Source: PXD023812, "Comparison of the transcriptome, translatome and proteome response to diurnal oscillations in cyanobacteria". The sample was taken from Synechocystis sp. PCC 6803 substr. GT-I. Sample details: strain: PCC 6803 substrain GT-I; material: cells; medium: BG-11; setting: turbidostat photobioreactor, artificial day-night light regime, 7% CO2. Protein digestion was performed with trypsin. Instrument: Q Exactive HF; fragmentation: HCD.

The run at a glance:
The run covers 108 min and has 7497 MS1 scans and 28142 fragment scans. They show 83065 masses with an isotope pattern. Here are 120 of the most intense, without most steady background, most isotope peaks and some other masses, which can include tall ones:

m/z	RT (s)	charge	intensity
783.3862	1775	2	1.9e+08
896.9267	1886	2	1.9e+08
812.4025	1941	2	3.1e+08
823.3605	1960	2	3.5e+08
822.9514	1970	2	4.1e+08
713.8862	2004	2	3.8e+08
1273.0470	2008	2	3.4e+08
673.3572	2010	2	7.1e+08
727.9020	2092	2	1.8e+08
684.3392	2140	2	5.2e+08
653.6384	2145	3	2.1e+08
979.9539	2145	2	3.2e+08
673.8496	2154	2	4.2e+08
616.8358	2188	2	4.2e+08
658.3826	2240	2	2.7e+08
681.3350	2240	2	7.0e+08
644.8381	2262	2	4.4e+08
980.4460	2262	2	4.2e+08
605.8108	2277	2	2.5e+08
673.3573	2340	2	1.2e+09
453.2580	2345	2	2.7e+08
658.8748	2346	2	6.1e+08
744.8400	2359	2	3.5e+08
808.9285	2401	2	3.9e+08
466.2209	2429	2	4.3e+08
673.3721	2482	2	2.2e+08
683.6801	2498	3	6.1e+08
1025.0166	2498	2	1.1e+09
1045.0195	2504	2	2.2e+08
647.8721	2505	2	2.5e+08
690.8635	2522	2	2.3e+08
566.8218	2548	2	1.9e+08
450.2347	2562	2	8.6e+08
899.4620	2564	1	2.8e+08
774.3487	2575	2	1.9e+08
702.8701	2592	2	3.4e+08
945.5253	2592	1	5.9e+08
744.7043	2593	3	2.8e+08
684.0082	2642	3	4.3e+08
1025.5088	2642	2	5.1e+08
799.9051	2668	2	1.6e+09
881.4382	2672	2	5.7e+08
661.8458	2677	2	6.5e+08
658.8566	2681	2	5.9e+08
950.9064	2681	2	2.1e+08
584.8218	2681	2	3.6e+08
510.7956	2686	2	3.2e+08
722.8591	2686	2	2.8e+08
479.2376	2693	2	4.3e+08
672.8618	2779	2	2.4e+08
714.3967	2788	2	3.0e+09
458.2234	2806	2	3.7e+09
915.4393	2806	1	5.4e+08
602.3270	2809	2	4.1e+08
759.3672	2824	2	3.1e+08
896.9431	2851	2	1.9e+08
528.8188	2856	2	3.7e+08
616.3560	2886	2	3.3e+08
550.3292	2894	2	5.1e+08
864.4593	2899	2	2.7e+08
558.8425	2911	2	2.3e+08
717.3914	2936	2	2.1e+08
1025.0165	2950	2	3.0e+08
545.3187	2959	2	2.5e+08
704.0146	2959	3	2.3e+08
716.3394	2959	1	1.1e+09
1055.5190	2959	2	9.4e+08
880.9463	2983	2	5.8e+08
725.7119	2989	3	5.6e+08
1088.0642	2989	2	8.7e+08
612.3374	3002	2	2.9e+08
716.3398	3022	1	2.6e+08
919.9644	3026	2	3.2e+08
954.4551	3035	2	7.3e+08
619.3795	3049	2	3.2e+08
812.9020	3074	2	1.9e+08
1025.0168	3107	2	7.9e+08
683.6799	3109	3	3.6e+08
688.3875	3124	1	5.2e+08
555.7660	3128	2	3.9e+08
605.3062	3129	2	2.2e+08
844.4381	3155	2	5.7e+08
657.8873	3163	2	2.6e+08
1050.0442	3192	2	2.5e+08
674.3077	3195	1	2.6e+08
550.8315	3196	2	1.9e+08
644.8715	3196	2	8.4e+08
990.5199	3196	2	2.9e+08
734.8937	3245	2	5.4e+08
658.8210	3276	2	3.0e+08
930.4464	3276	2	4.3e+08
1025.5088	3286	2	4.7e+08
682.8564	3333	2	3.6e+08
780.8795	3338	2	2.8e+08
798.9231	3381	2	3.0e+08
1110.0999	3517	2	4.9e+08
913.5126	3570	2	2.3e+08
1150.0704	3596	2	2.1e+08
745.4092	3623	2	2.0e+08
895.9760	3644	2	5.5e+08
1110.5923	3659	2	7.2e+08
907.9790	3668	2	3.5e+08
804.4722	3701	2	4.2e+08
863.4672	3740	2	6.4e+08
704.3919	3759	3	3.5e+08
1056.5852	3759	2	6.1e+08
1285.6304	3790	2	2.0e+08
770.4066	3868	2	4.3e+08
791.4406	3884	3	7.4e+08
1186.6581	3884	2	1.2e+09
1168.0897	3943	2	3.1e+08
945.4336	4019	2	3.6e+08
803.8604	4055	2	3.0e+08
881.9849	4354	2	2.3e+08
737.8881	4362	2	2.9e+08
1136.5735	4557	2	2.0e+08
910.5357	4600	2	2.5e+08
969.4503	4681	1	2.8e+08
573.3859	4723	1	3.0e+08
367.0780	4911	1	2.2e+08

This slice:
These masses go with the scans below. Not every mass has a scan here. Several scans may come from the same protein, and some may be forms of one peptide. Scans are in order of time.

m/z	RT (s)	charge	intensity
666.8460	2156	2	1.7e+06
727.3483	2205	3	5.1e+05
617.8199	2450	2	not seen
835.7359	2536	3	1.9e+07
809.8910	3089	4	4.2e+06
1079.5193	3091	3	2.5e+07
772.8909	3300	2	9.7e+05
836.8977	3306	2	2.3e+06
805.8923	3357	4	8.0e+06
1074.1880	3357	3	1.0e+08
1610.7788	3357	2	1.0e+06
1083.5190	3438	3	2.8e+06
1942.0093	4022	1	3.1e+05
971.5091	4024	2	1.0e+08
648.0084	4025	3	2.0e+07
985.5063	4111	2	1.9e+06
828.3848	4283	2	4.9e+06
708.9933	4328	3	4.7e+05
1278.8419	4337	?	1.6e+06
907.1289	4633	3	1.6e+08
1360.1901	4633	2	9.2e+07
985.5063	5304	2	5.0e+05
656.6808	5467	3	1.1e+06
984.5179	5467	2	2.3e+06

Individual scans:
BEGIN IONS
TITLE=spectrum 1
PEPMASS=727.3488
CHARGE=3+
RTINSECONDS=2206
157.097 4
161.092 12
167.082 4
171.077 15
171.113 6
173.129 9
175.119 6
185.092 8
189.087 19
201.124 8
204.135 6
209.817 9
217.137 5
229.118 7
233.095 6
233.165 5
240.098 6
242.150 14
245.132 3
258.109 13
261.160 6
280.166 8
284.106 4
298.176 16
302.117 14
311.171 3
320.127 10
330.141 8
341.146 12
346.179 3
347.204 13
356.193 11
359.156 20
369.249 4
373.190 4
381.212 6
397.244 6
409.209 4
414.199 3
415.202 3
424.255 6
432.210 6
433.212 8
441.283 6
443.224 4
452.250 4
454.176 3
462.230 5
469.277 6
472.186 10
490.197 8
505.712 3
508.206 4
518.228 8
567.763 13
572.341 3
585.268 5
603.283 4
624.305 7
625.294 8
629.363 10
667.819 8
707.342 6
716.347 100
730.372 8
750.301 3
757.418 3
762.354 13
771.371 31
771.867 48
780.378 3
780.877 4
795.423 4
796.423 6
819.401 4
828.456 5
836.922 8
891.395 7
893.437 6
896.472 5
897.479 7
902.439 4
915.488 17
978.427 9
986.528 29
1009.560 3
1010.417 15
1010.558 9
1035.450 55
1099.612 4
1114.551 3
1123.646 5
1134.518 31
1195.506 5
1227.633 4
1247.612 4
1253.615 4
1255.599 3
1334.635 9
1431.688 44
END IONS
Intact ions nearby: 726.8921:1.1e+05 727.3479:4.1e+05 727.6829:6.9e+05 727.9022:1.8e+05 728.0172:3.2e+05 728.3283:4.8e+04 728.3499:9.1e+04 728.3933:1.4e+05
Labelled peaks: 157.097 is VG internal, 161.092 is a2, 167.082 is PS-H2O internal, 171.077 is b2-H2O, 173.129 is SI-CO internal, 175.119 is y1, 185.092 is PS internal, 189.087 is b2, 201.124 is SI internal, 217.137 is ML-CO internal, 233.095 is TM internal, 242.150 is LQ internal, 245.132 is ML internal, 258.109 is b3-H2O, 280.166 is PSI-H2O internal, 298.176 is PSI internal, 302.117 is STM-H2O internal, 320.127 is STM internal, 346.179 is TML internal, 347.204 is y3, 359.156 is b4-H2O, 373.190 is MLQ internal, 397.244 is PSIV internal, 433.212 is STML internal, 462.230 is y4, 490.197 is b5-H2O, 508.206 is b5, 518.228 is y9²⁺, 567.763 is y10²⁺, 603.283 is b6-H2O, 624.305 is y11²⁺, 625.294 is y5, 667.819 is y12²⁺, 707.342 is y13-H2O²⁺, 716.347 is y13²⁺, 762.354 is y6, 771.371 is y14-H2O²⁺, 771.867 is y14-NH3²⁺, 780.378 is y14²⁺, 780.877 is y14²⁺ M+1, 836.922 is y15²⁺, 891.395 is y7, 893.437 is y16-H2O²⁺, 902.439 is y16²⁺, 978.427 is y8, 1035.450 is y9, 1134.518 is y10, 1247.612 is y11, 1334.635 is y12, 1431.688 is y13
Candidate sequences:
  STSTMLQPSIVGSEHYDTAR	0.99

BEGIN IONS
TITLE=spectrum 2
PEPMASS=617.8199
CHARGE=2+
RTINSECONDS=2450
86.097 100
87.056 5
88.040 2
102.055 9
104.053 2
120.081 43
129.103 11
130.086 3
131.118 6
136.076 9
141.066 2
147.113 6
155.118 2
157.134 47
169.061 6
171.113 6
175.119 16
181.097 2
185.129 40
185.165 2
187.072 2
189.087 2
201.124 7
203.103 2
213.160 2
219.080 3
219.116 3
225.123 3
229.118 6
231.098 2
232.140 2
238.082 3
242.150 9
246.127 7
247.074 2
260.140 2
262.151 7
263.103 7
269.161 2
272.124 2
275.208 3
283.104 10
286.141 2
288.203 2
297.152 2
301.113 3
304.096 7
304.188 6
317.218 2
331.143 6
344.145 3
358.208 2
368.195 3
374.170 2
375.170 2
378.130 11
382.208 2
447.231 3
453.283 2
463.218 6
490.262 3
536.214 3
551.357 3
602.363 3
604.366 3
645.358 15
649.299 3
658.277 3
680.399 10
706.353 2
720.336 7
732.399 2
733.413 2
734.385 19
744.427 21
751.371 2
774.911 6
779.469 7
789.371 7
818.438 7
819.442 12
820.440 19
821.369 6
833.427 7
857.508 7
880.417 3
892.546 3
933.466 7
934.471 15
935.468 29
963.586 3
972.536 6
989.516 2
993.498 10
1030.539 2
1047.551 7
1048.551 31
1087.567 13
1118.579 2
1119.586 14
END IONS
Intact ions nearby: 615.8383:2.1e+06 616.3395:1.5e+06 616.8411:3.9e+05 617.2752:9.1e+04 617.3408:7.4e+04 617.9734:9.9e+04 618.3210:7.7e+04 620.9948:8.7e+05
Labelled peaks: 86.097 is immonium L/I, 88.040 is immonium D, 102.055 is immonium E, 120.081 is immonium F, 129.103 is y1-H2O, 130.086 is y1-NH3, 147.113 is y1, 263.103 is b2, 317.218 is y3, 344.145 is N[Deamidated]DI internal, 378.130 is b3, 645.358 is y6, 744.427 is y7, 789.371 is b7, 857.508 is y8, 972.536 is y9, 1087.567 is y10
Candidate sequences:
  FN[Deamidated]DIVAQEGLK	0.99

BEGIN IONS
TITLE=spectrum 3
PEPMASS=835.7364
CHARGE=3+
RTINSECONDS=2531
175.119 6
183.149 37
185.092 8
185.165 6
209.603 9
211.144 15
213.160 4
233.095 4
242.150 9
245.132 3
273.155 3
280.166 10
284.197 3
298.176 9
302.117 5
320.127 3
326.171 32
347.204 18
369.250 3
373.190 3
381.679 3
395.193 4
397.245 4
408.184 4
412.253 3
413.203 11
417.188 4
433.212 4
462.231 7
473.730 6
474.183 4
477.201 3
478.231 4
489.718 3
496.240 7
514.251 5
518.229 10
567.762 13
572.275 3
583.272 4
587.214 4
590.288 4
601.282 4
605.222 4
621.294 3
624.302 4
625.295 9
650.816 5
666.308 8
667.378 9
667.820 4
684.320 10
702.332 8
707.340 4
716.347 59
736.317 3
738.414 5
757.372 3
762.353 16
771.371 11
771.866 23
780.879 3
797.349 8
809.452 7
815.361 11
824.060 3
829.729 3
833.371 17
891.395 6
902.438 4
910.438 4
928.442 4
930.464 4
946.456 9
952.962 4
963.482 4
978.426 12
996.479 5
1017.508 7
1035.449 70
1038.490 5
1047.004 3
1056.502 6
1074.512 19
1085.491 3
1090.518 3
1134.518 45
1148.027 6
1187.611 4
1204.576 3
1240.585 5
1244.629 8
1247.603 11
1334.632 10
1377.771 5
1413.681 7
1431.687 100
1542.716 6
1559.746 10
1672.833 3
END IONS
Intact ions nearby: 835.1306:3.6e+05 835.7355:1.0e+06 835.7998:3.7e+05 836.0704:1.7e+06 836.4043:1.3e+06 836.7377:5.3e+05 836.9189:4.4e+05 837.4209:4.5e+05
Relative to scan 1, this peptide measures about 325.16 Da heavier. Shared peaks include scan 1's y10²⁺, y11, y11²⁺, y12, y12²⁺, y13, y13²⁺ and y16²⁺. Shifted by that mass: that scan's b2 to 514.251 (b5 here), b5 to 833.371 (b8 here).
Labelled peaks: 175.119 is y1, 183.149 is a2, 185.092 is PS internal, 185.165 is IV-CO internal, 211.144 is b2, 213.160 is IV internal, 233.095 is TM internal, 242.150 is LQ internal, 245.132 is ML internal, 298.176 is a3, 302.117 is STM-H2O internal, 320.127 is STM internal, 326.171 is b3, 347.204 is y3, 373.190 is MLQ internal, 381.679 is y6²⁺, 395.193 is b4-H2O, 397.245 is PSIV internal, 413.203 is b4, 433.212 is STML internal, 462.231 is y4, 489.718 is y8²⁺, 496.240 is b5-H2O, 514.251 is b5, 518.229 is y9²⁺, 567.762 is y10²⁺, 583.272 is b6-H2O, 601.282 is b6, 624.302 is y11²⁺, 625.295 is y5, 667.820 is y12²⁺, 684.320 is b7-H2O, 702.332 is b7, 707.340 is y13-H2O²⁺, 716.347 is y13²⁺, 762.353 is y6, 771.371 is y14-H2O²⁺, 771.866 is y14-NH3²⁺, 815.361 is b8-H2O, 829.729 is parent-H2O³⁺, 833.371 is b8, 891.395 is y7, 902.438 is y16²⁺, 928.442 is b9-H2O, 946.456 is b9, 952.962 is y17²⁺, 978.426 is y8, 996.479 is y18²⁺, 1035.449 is y9, 1038.490 is y19-NH3²⁺, 1047.004 is y19²⁺, 1056.502 is b10-H2O, 1074.512 is b10, 1090.518 is y20²⁺, 1134.518 is y10, 1148.027 is y21²⁺, 1204.576 is y22²⁺, 1240.585 is b12-H2O, 1247.603 is y11, 1334.632 is y12, 1413.681 is y13-H2O, 1431.687 is y13, 1542.716 is y14-NH3, 1559.746 is y14, 1672.833 is y15
Candidate sequences:
  PLDSTSTMLQPSIVGSEHYDTAR	0.99

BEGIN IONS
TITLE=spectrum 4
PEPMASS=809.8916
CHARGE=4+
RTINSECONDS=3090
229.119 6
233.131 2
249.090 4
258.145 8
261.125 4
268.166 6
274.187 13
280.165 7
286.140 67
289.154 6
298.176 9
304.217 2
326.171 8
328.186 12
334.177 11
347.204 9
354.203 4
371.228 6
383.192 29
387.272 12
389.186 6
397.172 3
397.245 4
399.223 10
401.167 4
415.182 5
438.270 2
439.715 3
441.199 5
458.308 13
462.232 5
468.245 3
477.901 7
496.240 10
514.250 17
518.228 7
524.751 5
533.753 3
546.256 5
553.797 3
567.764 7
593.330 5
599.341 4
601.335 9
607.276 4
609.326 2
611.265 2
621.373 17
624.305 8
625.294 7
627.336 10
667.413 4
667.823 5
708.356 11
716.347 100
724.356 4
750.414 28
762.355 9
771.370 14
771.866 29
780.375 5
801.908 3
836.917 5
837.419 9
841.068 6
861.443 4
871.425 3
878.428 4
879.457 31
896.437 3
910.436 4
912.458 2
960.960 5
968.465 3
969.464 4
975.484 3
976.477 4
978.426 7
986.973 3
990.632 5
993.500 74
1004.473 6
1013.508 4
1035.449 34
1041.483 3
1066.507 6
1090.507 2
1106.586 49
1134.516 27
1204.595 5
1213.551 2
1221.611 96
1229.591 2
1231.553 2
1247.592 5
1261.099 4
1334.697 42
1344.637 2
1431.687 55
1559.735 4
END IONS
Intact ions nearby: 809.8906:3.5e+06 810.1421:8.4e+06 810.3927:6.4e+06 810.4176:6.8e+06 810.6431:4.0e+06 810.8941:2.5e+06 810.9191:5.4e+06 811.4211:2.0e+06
Relative to scan 3, the neutral mass is about 731.35 Da heavier. Recurring here: scan 3's y10, y10²⁺, y11, y11²⁺, y12²⁺, y13, y13²⁺ and y14.
Labelled peaks: 268.166 is PAV internal, 280.165 is PSI-H2O internal, 286.140 is AVD internal, 298.176 is PSI internal, 326.171 is DPL internal, 334.177 is b3, 347.204 is y3, 383.192 is PAVD internal, 389.186 is M[Oxidation]LQ internal, 397.245 is PSIV internal, 441.199 is DPLD internal, 462.232 is y4, 477.901 is y13³⁺, 514.250 is PLDST internal, 518.228 is y9²⁺, 567.764 is y10²⁺, 593.330 is PAVDPL internal, 601.335 is b6, 624.305 is y11²⁺, 625.294 is y5, 667.823 is y12²⁺, 716.347 is y13²⁺, 762.355 is y6, 771.370 is y14-H2O²⁺, 771.866 is y14-NH3²⁺, 780.375 is y14²⁺, 836.917 is y15²⁺, 837.419 is y15²⁺ M+1, 841.068 is y23³⁺, 910.436 is y16²⁺, 960.960 is y17²⁺, 968.465 is y27³⁺, 978.426 is y8, 1004.473 is y18²⁺, 1035.449 is y9, 1134.516 is y10, 1247.592 is y11, 1261.099 is y23²⁺, 1431.687 is y13, 1559.735 is y14
Candidate sequences:
  GIYPAVDPLDSTSTM[Oxidation]LQPSIVGSEHYDTAR	0.99

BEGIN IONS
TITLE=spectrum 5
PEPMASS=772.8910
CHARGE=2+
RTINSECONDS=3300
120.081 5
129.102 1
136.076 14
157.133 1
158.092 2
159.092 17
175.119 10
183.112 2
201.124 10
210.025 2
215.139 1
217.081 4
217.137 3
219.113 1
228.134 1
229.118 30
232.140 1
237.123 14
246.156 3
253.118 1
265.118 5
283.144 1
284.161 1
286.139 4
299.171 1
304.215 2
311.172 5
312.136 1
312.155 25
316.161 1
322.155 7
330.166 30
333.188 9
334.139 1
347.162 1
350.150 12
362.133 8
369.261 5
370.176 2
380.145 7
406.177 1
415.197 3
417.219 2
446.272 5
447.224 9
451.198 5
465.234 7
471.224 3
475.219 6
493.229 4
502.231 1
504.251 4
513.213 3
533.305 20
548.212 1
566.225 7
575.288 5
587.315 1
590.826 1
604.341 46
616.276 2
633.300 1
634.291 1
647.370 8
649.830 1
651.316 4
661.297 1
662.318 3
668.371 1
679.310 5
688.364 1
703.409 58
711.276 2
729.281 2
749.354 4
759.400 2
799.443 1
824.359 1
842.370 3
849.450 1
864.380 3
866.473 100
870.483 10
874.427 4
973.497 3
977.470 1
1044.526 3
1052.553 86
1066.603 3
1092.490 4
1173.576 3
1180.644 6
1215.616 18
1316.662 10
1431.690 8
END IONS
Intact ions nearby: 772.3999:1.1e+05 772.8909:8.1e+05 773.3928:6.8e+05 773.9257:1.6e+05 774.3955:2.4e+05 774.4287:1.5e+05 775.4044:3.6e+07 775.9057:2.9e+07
Labelled peaks: 136.076 is immonium Y, 158.092 is y1-NH3, 159.092 is immonium W, 175.119 is y1, 201.124 is a2, 217.081 is DT internal, 229.118 is b2, 237.123 is TY-CO internal, 246.156 is y2, 265.118 is TY internal, 312.155 is b3-H2O, 316.161 is y3-NH3, 322.155 is YW-CO internal, 330.166 is b3, 333.188 is y3, 350.150 is YW internal, 362.133 is DTY-H2O internal, 380.145 is DTY internal, 446.272 is y4, 451.198 is TYW internal, 465.234 is a4, 475.219 is b4-H2O, 493.229 is b4, 513.213 is YWY internal, 533.305 is y5, 566.225 is DTYW internal, 587.315 is y6-NH3, 604.341 is y6, 649.830 is y11-H2O²⁺, 651.316 is a5, 661.297 is b5-H2O, 679.310 is b5, 703.409 is y7, 824.359 is b6-H2O, 842.370 is b6, 849.450 is y8-NH3, 866.473 is y8, 1052.553 is y9, 1215.616 is y10, 1316.662 is y11, 1431.690 is y12
Candidate sequences:
  IDTYWYVASLSAR	0.99

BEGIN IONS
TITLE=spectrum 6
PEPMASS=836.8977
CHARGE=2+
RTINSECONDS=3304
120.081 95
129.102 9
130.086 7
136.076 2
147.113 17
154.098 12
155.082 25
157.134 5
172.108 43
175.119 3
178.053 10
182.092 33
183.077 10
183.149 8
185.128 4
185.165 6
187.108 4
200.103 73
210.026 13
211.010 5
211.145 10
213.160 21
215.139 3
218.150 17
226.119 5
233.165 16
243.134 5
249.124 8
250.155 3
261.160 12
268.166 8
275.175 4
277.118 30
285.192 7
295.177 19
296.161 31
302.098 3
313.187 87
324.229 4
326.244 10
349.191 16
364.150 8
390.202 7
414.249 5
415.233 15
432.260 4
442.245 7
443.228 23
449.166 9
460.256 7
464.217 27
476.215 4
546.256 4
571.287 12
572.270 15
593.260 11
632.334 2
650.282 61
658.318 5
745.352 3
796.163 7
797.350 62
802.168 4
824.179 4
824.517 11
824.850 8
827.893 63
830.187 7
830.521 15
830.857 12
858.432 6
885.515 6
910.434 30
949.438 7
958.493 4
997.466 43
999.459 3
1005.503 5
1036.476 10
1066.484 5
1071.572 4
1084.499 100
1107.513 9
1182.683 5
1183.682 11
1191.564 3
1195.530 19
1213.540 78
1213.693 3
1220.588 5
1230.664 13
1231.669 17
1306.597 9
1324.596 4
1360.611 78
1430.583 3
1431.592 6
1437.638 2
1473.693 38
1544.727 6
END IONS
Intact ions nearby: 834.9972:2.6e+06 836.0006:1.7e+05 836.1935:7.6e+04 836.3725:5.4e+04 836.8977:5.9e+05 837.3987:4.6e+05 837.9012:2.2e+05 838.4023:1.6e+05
Labelled peaks: 120.081 is immonium F, 129.102 is y1-H2O, 130.086 is y1-NH3, 147.113 is y1, 157.134 is AL-CO internal, 172.108 is a2, 182.092 is b2-H2O, 183.077 is b2-NH3, 185.128 is AL internal, 200.103 is b2, 218.150 is y2, 233.165 is LF-CO internal, 249.124 is FE-CO internal, 261.160 is LF internal, 277.118 is FE internal, 285.192 is a3, 295.177 is b3-H2O, 296.161 is b3-NH3, 302.098 is GED internal, 313.187 is b3, 349.191 is y3, 364.150 is FES internal, 390.202 is LFE internal, 432.260 is a4, 442.245 is b4-H2O, 443.228 is b4-NH3, 449.166 is FGED internal, 460.256 is b4, 464.217 is y4, 571.287 is b5-H2O, 572.270 is b5-NH3, 593.260 is y5, 650.282 is y6, 658.318 is b6-H2O, 745.352 is b7-H2O, 797.350 is y7, 827.893 is parent-H2O²⁺, 858.432 is b8-H2O, 910.434 is y8, 997.466 is y9, 1005.503 is b9-H2O, 1066.484 is y10-H2O, 1084.499 is y10, 1191.564 is b11-H2O, 1195.530 is y11-H2O, 1213.540 is y11, 1306.597 is b12-H2O, 1324.596 is b12, 1360.611 is y12, 1437.638 is b13-H2O, 1473.693 is y13, 1544.727 is y14
Candidate sequences:
  QALFESSLFGEDMAK	0.99

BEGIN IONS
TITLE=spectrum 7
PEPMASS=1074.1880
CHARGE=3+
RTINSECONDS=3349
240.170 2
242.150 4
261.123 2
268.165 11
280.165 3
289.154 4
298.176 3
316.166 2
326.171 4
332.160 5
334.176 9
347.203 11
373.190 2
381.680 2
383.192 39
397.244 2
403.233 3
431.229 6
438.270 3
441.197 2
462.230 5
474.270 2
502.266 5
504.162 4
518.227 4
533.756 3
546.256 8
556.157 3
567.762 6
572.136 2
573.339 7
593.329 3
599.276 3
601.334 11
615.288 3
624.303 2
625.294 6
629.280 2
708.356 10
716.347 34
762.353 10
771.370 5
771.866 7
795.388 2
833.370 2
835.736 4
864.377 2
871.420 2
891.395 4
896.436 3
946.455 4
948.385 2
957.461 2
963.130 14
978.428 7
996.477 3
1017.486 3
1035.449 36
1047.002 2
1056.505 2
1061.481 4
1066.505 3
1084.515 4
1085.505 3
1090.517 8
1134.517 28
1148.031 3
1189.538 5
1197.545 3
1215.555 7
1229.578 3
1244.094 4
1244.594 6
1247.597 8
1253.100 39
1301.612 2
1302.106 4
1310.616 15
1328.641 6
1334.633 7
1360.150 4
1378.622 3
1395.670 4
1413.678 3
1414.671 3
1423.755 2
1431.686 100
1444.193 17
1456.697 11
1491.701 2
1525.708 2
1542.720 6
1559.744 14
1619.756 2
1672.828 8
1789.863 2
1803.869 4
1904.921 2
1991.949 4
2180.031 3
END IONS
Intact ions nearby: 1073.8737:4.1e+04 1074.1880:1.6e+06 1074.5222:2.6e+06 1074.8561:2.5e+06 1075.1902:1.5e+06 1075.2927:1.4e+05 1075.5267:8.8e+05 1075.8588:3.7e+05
Relative to scan 4, the neutral mass is about 16.00 Da lighter. Shared peaks include that scan's y9, y9²⁺, y10, y10²⁺, y11, y11²⁺, y13 and y14. Moved by the same mass, divided by the ion's charge: that scan's y18²⁺ to 996.477, y23²⁺ to 1253.100, y27³⁺ to 963.130.
Labelled peaks: 242.150 is LQ internal, 261.123 is YP internal, 268.165 is PAV internal, 280.165 is PSI-H2O internal, 298.176 is PSI internal, 316.166 is b3-H2O, 326.171 is DPL internal, 332.160 is YPA internal, 334.176 is b3, 347.203 is y3, 373.190 is MLQ internal, 381.680 is y6²⁺, 383.192 is PAVD internal, 397.244 is PSIV internal, 403.233 is a4, 431.229 is b4, 441.197 is DPLD internal, 462.230 is y4, 474.270 is a5, 502.266 is b5, 518.227 is y9²⁺, 567.762 is y10²⁺, 573.339 is a6, 593.329 is PAVDPL internal, 601.334 is b6, 624.303 is y11²⁺, 625.294 is y5, 762.353 is y6, 771.370 is y14-H2O²⁺, 771.866 is y14-NH3²⁺, 891.395 is y7, 963.130 is y27³⁺, 978.428 is y8, 996.477 is y18²⁺, 1017.486 is y28³⁺, 1035.449 is y9, 1047.002 is y19²⁺, 1090.517 is y20²⁺, 1134.517 is y10, 1148.031 is y21²⁺, 1244.094 is y23-H2O²⁺, 1244.594 is y23-NH3²⁺, 1247.597 is y11, 1253.100 is y23²⁺, 1301.612 is y24-H2O²⁺, 1302.106 is y24-NH3²⁺, 1310.616 is y24²⁺, 1334.633 is y12, 1360.150 is y25²⁺, 1395.670 is y26²⁺, 1413.678 is y13-H2O, 1414.671 is y13-NH3, 1431.686 is y13, 1444.193 is y27²⁺, 1542.720 is y14-NH3, 1559.744 is y14, 1672.828 is y15, 1789.863 is b17, 1803.869 is y16, 1904.921 is y17, 1991.949 is y18, 2180.031 is y20
Candidate sequences:
  GIYPAVDPLDSTSTMLQPSIVGSEHYDTAR	0.99

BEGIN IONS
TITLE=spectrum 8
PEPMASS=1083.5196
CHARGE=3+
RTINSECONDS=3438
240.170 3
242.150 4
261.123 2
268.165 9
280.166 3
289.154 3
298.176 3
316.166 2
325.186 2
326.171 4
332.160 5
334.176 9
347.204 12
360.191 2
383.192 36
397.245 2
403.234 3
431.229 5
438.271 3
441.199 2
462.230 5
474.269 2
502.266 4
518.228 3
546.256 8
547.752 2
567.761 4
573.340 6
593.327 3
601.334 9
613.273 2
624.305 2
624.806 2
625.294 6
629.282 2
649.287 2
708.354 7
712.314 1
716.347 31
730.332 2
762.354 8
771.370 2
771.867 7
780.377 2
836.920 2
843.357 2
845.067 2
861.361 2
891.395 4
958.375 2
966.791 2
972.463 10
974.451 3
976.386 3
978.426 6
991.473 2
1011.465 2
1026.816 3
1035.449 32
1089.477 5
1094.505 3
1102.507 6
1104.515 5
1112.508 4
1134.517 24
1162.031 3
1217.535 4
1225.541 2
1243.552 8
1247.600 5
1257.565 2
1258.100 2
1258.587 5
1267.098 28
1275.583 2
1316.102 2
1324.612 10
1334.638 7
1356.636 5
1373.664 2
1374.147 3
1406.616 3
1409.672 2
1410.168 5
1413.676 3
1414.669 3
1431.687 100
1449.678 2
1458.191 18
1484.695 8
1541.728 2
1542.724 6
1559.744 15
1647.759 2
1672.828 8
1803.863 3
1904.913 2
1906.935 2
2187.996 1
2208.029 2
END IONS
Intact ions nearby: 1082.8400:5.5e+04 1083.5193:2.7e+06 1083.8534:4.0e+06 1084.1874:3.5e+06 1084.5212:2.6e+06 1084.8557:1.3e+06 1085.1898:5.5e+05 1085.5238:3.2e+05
Labelled peaks: 242.150 is LQ internal, 261.123 is YP internal, 268.165 is PAV internal, 280.166 is PSI-H2O internal, 298.176 is PSI internal, 316.166 is b3-H2O, 326.171 is DPL internal, 332.160 is YPA internal, 334.176 is b3, 347.204 is y3, 383.192 is PAVD internal, 397.245 is PSIV internal, 403.234 is a4, 431.229 is b4, 441.199 is DPLD internal, 462.230 is y4, 474.269 is a5, 502.266 is b5, 518.228 is y9²⁺, 567.761 is y10²⁺, 573.340 is a6, 593.327 is PAVDPL internal, 601.334 is b6, 624.305 is y11²⁺, 624.806 is y11²⁺ M+1, 625.294 is y5, 629.282 is PLDSTS[Formyl] internal, 762.354 is y6, 771.370 is y14-H2O²⁺, 771.867 is y14-NH3²⁺, 780.377 is y14²⁺, 836.920 is y15²⁺, 891.395 is y7, 972.463 is y27³⁺, 978.426 is y8, 1026.816 is y28³⁺, 1035.449 is y9, 1104.515 is y20²⁺, 1134.517 is y10, 1162.031 is y21²⁺, 1247.600 is y11, 1258.100 is y23-H2O²⁺, 1258.587 is y23-NH3²⁺, 1267.098 is y23²⁺, 1316.102 is y24-NH3²⁺, 1324.612 is y24²⁺, 1334.638 is y12, 1374.147 is y25²⁺, 1409.672 is y26²⁺, 1410.168 is y26²⁺ M+1, 1413.676 is y13-H2O, 1414.669 is y13-NH3, 1431.687 is y13, 1449.678 is y27-NH3²⁺, 1458.191 is y27²⁺, 1541.728 is y14-H2O, 1542.724 is y14-NH3, 1559.744 is y14, 1672.828 is y15, 1803.863 is y16, 1904.913 is y17, 2208.029 is y20
Candidate sequences:
  GIYPAVDPLDSTS[Formyl]TMLQPSIVGSEHYDTAR	0.30
  GIYPAVDPLDS[Formyl]TSTMLQPSIVGSEHYDTAR	0.30
  GIYPAVDPLDST[Formyl]STMLQPSIVGSEHYDTAR	0.20
  anything else	0.20
These differ only in where the modification sits.

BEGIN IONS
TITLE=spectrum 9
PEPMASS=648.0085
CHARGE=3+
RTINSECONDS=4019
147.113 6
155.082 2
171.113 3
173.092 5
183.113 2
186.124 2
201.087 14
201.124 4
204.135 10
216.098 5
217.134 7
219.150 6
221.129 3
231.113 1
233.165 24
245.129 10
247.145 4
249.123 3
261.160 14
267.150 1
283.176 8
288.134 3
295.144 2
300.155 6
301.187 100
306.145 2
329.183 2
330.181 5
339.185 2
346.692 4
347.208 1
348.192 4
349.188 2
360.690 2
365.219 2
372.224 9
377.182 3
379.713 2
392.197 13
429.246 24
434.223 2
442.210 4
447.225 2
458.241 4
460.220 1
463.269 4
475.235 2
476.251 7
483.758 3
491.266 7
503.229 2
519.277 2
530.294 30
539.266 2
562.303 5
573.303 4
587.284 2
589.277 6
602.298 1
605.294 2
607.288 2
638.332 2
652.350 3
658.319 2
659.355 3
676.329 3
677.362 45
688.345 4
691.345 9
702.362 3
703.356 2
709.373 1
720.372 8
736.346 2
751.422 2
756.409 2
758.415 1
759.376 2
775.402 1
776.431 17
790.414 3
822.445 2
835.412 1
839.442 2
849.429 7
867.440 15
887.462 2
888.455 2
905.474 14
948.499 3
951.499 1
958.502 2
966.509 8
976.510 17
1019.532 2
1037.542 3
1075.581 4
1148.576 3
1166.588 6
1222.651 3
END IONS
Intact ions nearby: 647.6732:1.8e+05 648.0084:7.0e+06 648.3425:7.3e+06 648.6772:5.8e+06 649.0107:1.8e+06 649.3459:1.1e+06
Labelled peaks: 147.113 is y1, 155.082 is PG internal, 171.113 is VA internal, 173.092 is AE-CO internal, 183.113 is LS-H2O internal, 186.124 is y2-H2O, 201.087 is AE internal, 201.124 is LS internal, 204.135 is y2, 216.098 is SQ internal, 217.134 is PF-CO internal, 219.150 is FV-CO internal, 221.129 is FT-CO internal, 231.113 is FT-H2O internal, 233.165 is a2, 245.129 is PF internal, 247.145 is FV internal, 249.123 is FT internal, 261.160 is b2, 267.150 is FF-CO internal, 283.176 is y3-H2O, 288.134 is FTG-H2O internal, 295.144 is FF internal, 300.155 is VAE internal, 301.187 is y3, 306.145 is FTG internal, 329.183 is LSQ internal, 330.181 is b3-H2O, 339.185 is y7²⁺, 348.192 is b3, 372.224 is y4, 377.182 is FTGA internal, 379.713 is y8-H2O²⁺, 392.197 is PFF internal, 429.246 is y5, 447.225 is FVAE internal, 458.241 is b4-H2O, 460.220 is SQPF internal, 476.251 is b4, 491.266 is PFFV internal, 530.294 is y6, 562.303 is PFFVA internal, 573.303 is b5, 659.355 is y7-H2O, 677.362 is y7, 691.345 is PFFVAE internal, 702.362 is b6-H2O, 720.372 is b6, 758.415 is y8-H2O, 776.431 is y8, 839.442 is a7, 849.429 is b7-H2O, 867.440 is b7, 887.462 is y9-H2O, 888.455 is y9-NH3, 905.474 is y9, 948.499 is b8-H2O, 958.502 is y10-H2O, 966.509 is b8, 976.510 is y10, 1019.532 is b9-H2O, 1037.542 is b9, 1075.581 is y11, 1148.576 is b10-H2O, 1166.588 is b10, 1222.651 is y12
Candidate sequences:
  FLSQPFFVAEVFTGAPGK	0.99

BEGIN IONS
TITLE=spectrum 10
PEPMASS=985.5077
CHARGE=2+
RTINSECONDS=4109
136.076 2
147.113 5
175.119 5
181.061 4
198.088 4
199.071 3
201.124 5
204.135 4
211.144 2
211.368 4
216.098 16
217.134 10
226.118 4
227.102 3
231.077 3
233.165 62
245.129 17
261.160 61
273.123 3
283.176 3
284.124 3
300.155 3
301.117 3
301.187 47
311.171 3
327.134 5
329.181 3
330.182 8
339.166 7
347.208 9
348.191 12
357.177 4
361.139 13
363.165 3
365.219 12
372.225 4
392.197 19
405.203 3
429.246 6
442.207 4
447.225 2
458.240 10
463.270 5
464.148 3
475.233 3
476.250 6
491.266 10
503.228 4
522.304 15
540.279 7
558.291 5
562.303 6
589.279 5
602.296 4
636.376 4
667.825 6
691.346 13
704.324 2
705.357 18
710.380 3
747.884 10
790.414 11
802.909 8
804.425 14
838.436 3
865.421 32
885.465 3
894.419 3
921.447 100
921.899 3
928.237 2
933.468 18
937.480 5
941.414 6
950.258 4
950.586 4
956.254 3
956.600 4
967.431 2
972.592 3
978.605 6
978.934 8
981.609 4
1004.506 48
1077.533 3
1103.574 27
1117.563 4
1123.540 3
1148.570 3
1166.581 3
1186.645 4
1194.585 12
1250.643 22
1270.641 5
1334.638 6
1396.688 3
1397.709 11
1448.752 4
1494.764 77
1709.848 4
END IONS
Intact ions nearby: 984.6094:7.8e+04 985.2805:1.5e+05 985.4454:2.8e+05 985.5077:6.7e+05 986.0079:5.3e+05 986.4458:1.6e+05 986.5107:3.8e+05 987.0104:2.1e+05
Compared with scan 9, this peptide measures about 28.00 Da heavier. Recurring here: scan 9's b3, b4, b10, y1, y2, y3, y4 and y5. Moved by the same mass: that scan's y6 to 558.291, y7 to 705.357, y8 to 804.425, y9 to 933.468, y10 to 1004.506.
Labelled peaks: 147.113 is y1, 198.088 is SQ-H2O internal, 201.124 is LS internal, 204.135 is y2, 216.098 is SQ internal, 217.134 is PF-CO internal, 226.118 is QP internal, 233.165 is a2, 245.129 is PF internal, 261.160 is b2, 283.176 is y3-H2O, 300.155 is VAE internal, 301.187 is y3, 311.171 is LSQ-H2O internal, 329.181 is LSQ internal, 330.182 is b3-H2O, 348.191 is b3, 372.225 is y4, 392.197 is PFF internal, 429.246 is y5, 447.225 is FVAE internal, 458.240 is b4-H2O, 476.250 is b4, 491.266 is PFFV internal, 540.279 is y6-H2O, 558.291 is y6, 562.303 is PFFVA internal, 691.346 is PFFVAE internal, 705.357 is y7, 747.884 is y14²⁺, 802.909 is y15-H2O²⁺, 804.425 is y8, 933.468 is y9, 1004.506 is y10, 1103.574 is y11, 1148.570 is b10-H2O, 1166.581 is b10, 1250.643 is y12, 1397.709 is y13, 1494.764 is y14, 1709.848 is y16
Candidate sequences:
  FLSQPFFVAEVFT[Formyl]GAPGK	0.90

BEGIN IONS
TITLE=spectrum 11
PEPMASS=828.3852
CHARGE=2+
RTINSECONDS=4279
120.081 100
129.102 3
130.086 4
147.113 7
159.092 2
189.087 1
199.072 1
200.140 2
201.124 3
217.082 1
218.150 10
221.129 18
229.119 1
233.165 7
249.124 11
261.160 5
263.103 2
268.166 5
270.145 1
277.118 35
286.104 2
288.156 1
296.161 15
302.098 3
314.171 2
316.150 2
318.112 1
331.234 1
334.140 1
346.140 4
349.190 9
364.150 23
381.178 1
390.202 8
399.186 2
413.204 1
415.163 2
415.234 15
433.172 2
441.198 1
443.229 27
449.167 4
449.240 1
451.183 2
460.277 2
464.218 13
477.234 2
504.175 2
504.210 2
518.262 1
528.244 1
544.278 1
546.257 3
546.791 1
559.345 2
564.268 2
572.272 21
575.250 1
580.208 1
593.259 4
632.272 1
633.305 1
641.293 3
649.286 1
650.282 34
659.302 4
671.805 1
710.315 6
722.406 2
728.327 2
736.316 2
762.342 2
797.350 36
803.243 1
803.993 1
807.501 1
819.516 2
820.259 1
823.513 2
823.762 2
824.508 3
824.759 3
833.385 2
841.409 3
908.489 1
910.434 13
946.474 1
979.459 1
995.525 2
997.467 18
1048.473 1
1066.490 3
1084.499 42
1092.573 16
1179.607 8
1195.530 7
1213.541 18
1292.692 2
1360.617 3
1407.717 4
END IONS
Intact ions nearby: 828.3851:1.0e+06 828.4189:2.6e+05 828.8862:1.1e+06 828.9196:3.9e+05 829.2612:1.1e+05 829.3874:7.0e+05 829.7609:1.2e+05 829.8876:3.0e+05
Relative to scan 6, the neutral mass is about 17.02 Da lighter. Shared peaks include scan 6's y5, y6, y7, y8, y9, y10, y11 and y12. Shifted by that mass: that scan's b3 to 296.161, b4 to 443.229.
Labelled peaks: 120.081 is immonium F, 129.102 is y1-H2O, 130.086 is y1-NH3, 147.113 is y1, 189.087 is ES-CO internal, 199.072 is ES-H2O internal, 200.140 is y2-H2O, 201.124 is y2-NH3, 217.082 is ES internal, 218.150 is y2, 233.165 is LF-CO internal, 249.124 is FE-CO internal, 261.160 is LF internal, 268.166 is a3, 270.145 is SSL-H2O internal, 277.118 is FE internal, 288.156 is SSL internal, 296.161 is b3, 302.098 is GED internal, 318.112 is DMA internal, 334.140 is FGE internal, 346.140 is FES-H2O internal, 349.190 is y3, 364.150 is FES internal, 390.202 is LFE internal, 415.234 is a4, 443.229 is b4, 449.167 is FGED internal, 451.183 is FESS internal, 464.218 is y4, 477.234 is LFES internal, 544.278 is a5, 572.272 is b5, 575.250 is y5-H2O, 593.259 is y5, 632.272 is y6-H2O, 641.293 is b6-H2O, 650.282 is y6, 659.302 is b6, 671.805 is y12-H2O²⁺, 728.327 is b7-H2O, 797.350 is y7, 841.409 is b8-H2O, 910.434 is y8, 979.459 is y9-H2O, 997.467 is y9, 1066.490 is y10-H2O, 1084.499 is y10, 1195.530 is y11-H2O, 1213.541 is y11, 1360.617 is y12
Candidate sequences:
  [Gln->pyro-Glu]-QALFESSLFGEDMAK	0.99

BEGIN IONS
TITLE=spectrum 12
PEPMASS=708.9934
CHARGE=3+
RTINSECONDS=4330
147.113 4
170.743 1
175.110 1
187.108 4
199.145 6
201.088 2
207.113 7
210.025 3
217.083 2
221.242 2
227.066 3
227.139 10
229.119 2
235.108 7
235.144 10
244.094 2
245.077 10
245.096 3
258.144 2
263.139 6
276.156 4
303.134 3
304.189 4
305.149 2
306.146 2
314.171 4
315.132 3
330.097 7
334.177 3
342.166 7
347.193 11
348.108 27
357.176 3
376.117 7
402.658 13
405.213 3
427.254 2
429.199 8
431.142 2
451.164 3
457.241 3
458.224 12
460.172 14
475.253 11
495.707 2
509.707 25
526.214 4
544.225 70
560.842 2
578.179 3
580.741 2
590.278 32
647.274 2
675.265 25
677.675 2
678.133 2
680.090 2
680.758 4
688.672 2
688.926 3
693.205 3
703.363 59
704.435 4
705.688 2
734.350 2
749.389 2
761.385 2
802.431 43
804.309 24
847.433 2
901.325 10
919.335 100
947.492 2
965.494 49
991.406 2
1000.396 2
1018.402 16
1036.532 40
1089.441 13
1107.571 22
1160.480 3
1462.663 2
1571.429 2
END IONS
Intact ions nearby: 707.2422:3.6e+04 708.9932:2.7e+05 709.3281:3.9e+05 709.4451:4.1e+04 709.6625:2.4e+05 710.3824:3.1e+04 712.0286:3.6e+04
Labelled peaks: 147.113 is y1, 199.145 is a2, 201.088 is AE internal, 207.113 is AY-CO internal, 217.083 is ED-CO internal, 227.066 is ED-H2O internal, 227.139 is b2, 229.119 is LD internal, 235.108 is AY internal, 235.144 is YV-CO internal, 244.094 is DQ internal, 245.077 is ED internal, 258.144 is y2-H2O, 263.139 is YV internal, 276.156 is y2, 306.146 is AAY internal, 314.171 is a3, 315.132 is DQA internal, 334.177 is AYV internal, 342.166 is b3, 347.193 is y3, 357.176 is LDQ internal, 376.117 is DME internal, 405.213 is VAAY internal, 429.199 is b4, 457.241 is y4-H2O, 458.224 is y4-NH3, 475.253 is y4, 526.214 is b5-H2O, 544.225 is b5, 590.278 is y5, 647.274 is a6, 675.265 is b6, 703.363 is y6, 802.431 is y7, 804.309 is b7, 901.325 is b8-H2O, 919.335 is b8, 947.492 is y8-H2O, 965.494 is y8, 1000.396 is b9-H2O, 1018.402 is b9, 1036.532 is y9, 1089.441 is b10, 1107.571 is y10, 1160.480 is b11
Candidate sequences:
  [Delta:H(2)C(2)]-ISDSDMEDVAAYVLDQAEK	0.85
  anything else	0.15

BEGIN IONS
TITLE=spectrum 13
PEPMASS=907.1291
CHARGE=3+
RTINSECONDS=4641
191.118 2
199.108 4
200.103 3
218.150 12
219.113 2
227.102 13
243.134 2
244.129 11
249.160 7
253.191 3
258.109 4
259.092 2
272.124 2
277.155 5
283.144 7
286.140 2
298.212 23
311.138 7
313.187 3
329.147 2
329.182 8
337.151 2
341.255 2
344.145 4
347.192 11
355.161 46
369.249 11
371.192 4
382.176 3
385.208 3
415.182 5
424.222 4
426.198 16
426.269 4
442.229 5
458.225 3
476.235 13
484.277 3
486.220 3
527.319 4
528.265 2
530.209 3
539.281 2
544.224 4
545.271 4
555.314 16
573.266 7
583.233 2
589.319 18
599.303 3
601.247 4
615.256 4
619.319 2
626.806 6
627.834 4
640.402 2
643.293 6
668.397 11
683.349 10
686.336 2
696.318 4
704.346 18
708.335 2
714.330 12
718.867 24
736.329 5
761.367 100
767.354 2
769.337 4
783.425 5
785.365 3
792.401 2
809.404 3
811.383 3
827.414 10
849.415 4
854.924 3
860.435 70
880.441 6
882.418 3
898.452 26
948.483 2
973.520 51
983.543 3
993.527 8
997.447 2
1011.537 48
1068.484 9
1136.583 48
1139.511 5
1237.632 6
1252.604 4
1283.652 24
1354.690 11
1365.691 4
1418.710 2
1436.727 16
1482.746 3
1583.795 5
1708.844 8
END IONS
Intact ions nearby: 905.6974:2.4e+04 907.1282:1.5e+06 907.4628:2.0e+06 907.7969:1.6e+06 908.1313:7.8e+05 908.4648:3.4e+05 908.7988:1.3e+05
Labelled peaks: 191.118 is AF-CO internal, 199.108 is PE-CO internal, 200.103 is QA internal, 218.150 is y2, 219.113 is AF internal, 227.102 is PE internal, 243.134 is EL internal, 249.160 is YL-CO internal, 258.109 is EQ internal, 259.092 is EE internal, 272.124 is VGD internal, 277.155 is YL internal, 283.144 is FY-CO internal, 286.140 is GDI internal, 298.212 is b3, 311.138 is FY internal, 329.147 is EQA internal, 329.182 is y3-H2O, 337.151 is PEQ-H2O internal, 341.255 is a4, 344.145 is LDD internal, 347.192 is y3, 355.161 is PEQ internal, 369.249 is b4, 371.192 is LAGE internal, 382.176 is AFY internal, 385.208 is LVGD internal, 415.182 is GELD internal, 424.222 is FYL internal, 426.198 is PEQA internal, 426.269 is b5, 458.225 is y4-H2O, 476.235 is y4, 527.319 is a6, 555.314 is b6, 573.266 is PEQAF internal, 589.319 is y5, 640.402 is a7, 668.397 is b7, 686.336 is y6-H2O, 704.346 is y6, 736.329 is PEQAFY internal, 761.367 is y7, 783.425 is b8, 854.924 is y15²⁺, 860.435 is y8, 880.441 is b9-H2O, 898.452 is b9, 973.520 is y9, 983.543 is a10, 993.527 is b10-H2O, 1011.537 is b10, 1136.583 is y10, 1237.632 is b12, 1283.652 is y11, 1354.690 is y12, 1365.691 is b13, 1418.710 is b14-H2O, 1436.727 is b14, 1482.746 is y13, 1583.795 is b15, 1708.844 is y15
Candidate sequences:
  AILAGELDDLPEQAFYLVGDIEEAK	0.99

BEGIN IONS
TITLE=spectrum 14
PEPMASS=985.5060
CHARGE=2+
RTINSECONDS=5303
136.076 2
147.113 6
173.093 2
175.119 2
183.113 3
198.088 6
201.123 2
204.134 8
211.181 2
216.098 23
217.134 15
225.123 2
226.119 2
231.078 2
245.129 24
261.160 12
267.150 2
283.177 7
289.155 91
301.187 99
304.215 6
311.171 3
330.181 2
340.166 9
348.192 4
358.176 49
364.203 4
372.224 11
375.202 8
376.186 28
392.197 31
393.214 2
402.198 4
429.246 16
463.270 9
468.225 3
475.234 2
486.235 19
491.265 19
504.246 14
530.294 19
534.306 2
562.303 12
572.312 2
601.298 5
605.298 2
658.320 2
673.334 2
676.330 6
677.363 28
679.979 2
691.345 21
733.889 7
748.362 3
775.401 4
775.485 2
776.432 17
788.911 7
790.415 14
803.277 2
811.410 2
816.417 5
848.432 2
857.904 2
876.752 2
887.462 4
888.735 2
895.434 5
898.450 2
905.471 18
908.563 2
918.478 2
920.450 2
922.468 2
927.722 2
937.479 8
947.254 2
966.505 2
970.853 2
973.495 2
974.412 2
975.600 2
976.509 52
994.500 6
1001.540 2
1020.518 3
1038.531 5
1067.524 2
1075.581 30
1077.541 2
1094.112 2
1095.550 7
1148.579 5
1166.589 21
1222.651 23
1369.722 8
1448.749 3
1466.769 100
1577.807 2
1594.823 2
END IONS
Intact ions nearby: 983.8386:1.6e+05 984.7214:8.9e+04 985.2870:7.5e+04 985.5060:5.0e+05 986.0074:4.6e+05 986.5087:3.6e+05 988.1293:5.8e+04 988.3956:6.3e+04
The same precursor as scan 10, but 20 min later. A modification may sit on another residue here, which would move the fragments between the two sites. The peaks in common include that scan's y1, y2, y3, y4 and y5.
Labelled peaks: 147.113 is y1, 183.113 is LS-H2O internal, 198.088 is SQ-H2O internal, 201.123 is LS internal, 204.134 is y2, 216.098 is SQ internal, 217.134 is PF-CO internal, 226.119 is QP internal, 245.129 is PF internal, 261.160 is a2, 283.177 is y3-H2O, 289.155 is b2, 301.187 is y3, 348.192 is a3, 358.176 is b3-H2O, 372.224 is y4, 376.186 is b3, 392.197 is PFF internal, 429.246 is y5, 486.235 is b4-H2O, 491.265 is PFFV internal, 504.246 is b4, 530.294 is y6, 562.303 is PFFVA internal, 601.298 is b5, 677.363 is y7, 691.345 is PFFVAE internal, 733.889 is y14²⁺, 748.362 is b6, 776.432 is y8, 788.911 is y15-H2O²⁺, 887.462 is y9-H2O, 895.434 is b7, 905.471 is y9, 966.505 is a8, 976.509 is y10, 994.500 is b8, 1075.581 is y11, 1222.651 is y12, 1369.722 is y13, 1448.749 is y14-H2O, 1466.769 is y14, 1577.807 is y15-NH3, 1594.823 is y15
Candidate sequences:
  [Formyl]-FLSQPFFVAEVFTGAPGK	0.80
  FLS[Formyl]QPFFVAEVFTGAPGK	0.10
These differ only in where the modification sits.

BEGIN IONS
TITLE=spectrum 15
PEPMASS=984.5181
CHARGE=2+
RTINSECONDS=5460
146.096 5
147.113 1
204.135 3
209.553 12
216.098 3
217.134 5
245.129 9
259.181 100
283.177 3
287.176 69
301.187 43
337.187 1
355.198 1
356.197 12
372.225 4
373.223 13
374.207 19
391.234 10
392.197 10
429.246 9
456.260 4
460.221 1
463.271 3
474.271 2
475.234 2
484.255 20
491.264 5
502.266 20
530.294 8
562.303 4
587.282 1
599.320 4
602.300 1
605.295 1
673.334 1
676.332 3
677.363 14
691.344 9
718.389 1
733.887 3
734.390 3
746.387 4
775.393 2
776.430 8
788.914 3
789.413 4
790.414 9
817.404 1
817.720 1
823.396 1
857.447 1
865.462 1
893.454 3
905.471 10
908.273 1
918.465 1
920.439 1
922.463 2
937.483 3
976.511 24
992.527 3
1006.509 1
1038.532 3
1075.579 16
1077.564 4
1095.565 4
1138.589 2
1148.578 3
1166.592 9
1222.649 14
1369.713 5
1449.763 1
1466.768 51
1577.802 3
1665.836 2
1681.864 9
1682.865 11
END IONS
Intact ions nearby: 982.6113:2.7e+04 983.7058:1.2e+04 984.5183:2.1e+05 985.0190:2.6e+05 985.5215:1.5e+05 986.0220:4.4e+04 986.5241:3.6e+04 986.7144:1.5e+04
Compared with scan 9, the neutral mass is about 26.02 Da heavier. Recurring here: scan 9's y5, y6, y7, y8, y9, y10, y11 and y12. Shifted by that mass: scan 9's b2 to 287.176, b3 to 374.207, b4 to 502.266, b5 to 599.320, b6 to 746.387.
Labelled peaks: 146.096 is a1, 147.113 is y1, 204.135 is y2, 216.098 is SQ internal, 217.134 is PF-CO internal, 245.129 is PF internal, 259.181 is a2, 283.177 is y3-H2O, 287.176 is b2, 301.187 is y3, 355.198 is y4-NH3, 356.197 is b3-H2O, 372.225 is y4, 374.207 is b3, 392.197 is PFF internal, 429.246 is y5, 460.221 is SQPF internal, 474.271 is a4, 484.255 is b4-H2O, 491.264 is PFFV internal, 502.266 is b4, 530.294 is y6, 562.303 is PFFVA internal, 599.320 is b5, 677.363 is y7, 691.344 is PFFVAE internal, 718.389 is a6, 733.887 is y14²⁺, 734.390 is y14²⁺ M+1, 746.387 is b6, 776.430 is y8, 788.914 is y15-H2O²⁺, 789.413 is y15-H2O²⁺ M+1, 865.462 is a7, 893.454 is b7, 905.471 is y9, 976.511 is y10, 992.527 is b8, 1075.579 is y11, 1222.649 is y12, 1369.713 is y13, 1466.768 is y14, 1577.802 is y15-NH3, 1681.864 is y16, 1682.865 is y16 M+1
Candidate sequences:
  [Delta:H(2)C(2)]-FLSQPFFVAEVFTGAPGK	0.85
  anything else	0.15

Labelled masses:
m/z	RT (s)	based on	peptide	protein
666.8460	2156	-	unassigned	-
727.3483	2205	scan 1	STSTMLQPSIVGSEHYDTAR	atpD
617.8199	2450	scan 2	FN[Deamidated]DIVAQEGLK	gltB
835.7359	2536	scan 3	PLDSTSTMLQPSIVGSEHYDTAR	atpD
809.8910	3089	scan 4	GIYPAVDPLDSTSTM[Oxidation]LQPSIVGSEHYDTAR	atpD
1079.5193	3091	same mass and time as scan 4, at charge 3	GIYPAVDPLDSTSTM[Oxidation]LQPSIVGSEHYDTAR	atpD
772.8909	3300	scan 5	IDTYWYVASLSAR	gltB
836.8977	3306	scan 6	QALFESSLFGEDMAK	gltB
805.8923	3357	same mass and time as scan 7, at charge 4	GIYPAVDPLDSTSTMLQPSIVGSEHYDTAR	atpD
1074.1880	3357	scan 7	GIYPAVDPLDSTSTMLQPSIVGSEHYDTAR	atpD
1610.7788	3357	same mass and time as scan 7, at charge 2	GIYPAVDPLDSTSTMLQPSIVGSEHYDTAR	atpD
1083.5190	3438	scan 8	GIYPAVDPLDSTS[Formyl]TMLQPSIVGSEHYDTAR (site uncertain)	atpD
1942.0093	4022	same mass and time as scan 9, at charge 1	FLSQPFFVAEVFTGAPGK	atpD
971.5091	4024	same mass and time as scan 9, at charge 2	FLSQPFFVAEVFTGAPGK	atpD
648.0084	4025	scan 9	FLSQPFFVAEVFTGAPGK	atpD
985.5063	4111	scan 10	FLSQPFFVAEVFT[Formyl]GAPGK	atpD
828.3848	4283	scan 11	[Gln->pyro-Glu]-QALFESSLFGEDMAK	gltB
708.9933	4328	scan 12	[Delta:H(2)C(2)]-ISDSDMEDVAAYVLDQAEK	petJ
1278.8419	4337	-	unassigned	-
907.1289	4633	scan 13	AILAGELDDLPEQAFYLVGDIEEAK	atpD
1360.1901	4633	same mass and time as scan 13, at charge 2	AILAGELDDLPEQAFYLVGDIEEAK	atpD
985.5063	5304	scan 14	[Formyl]-FLSQPFFVAEVFTGAPGK (site uncertain)	atpD
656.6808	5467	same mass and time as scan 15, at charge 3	[Delta:H(2)C(2)]-FLSQPFFVAEVFTGAPGK	atpD
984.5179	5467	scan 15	[Delta:H(2)C(2)]-FLSQPFFVAEVFTGAPGK	atpD

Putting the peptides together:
- Scans 1, 3, 4, 7, 8, 9, 10, 13, 14 and 15: 5 peptides of ATP synthase subunit beta (atpD, P26527). These scans cover residues 350-379, 420-437 and 450-474 of its 483 residues.
- Scans 2, 5, 6 and 11: 3 peptides of Ferredoxin-dependent glutamate synthase 1 (gltB, P55037). These scans cover residues 135-145, 207-219 and 292-306 of its 1550 residues.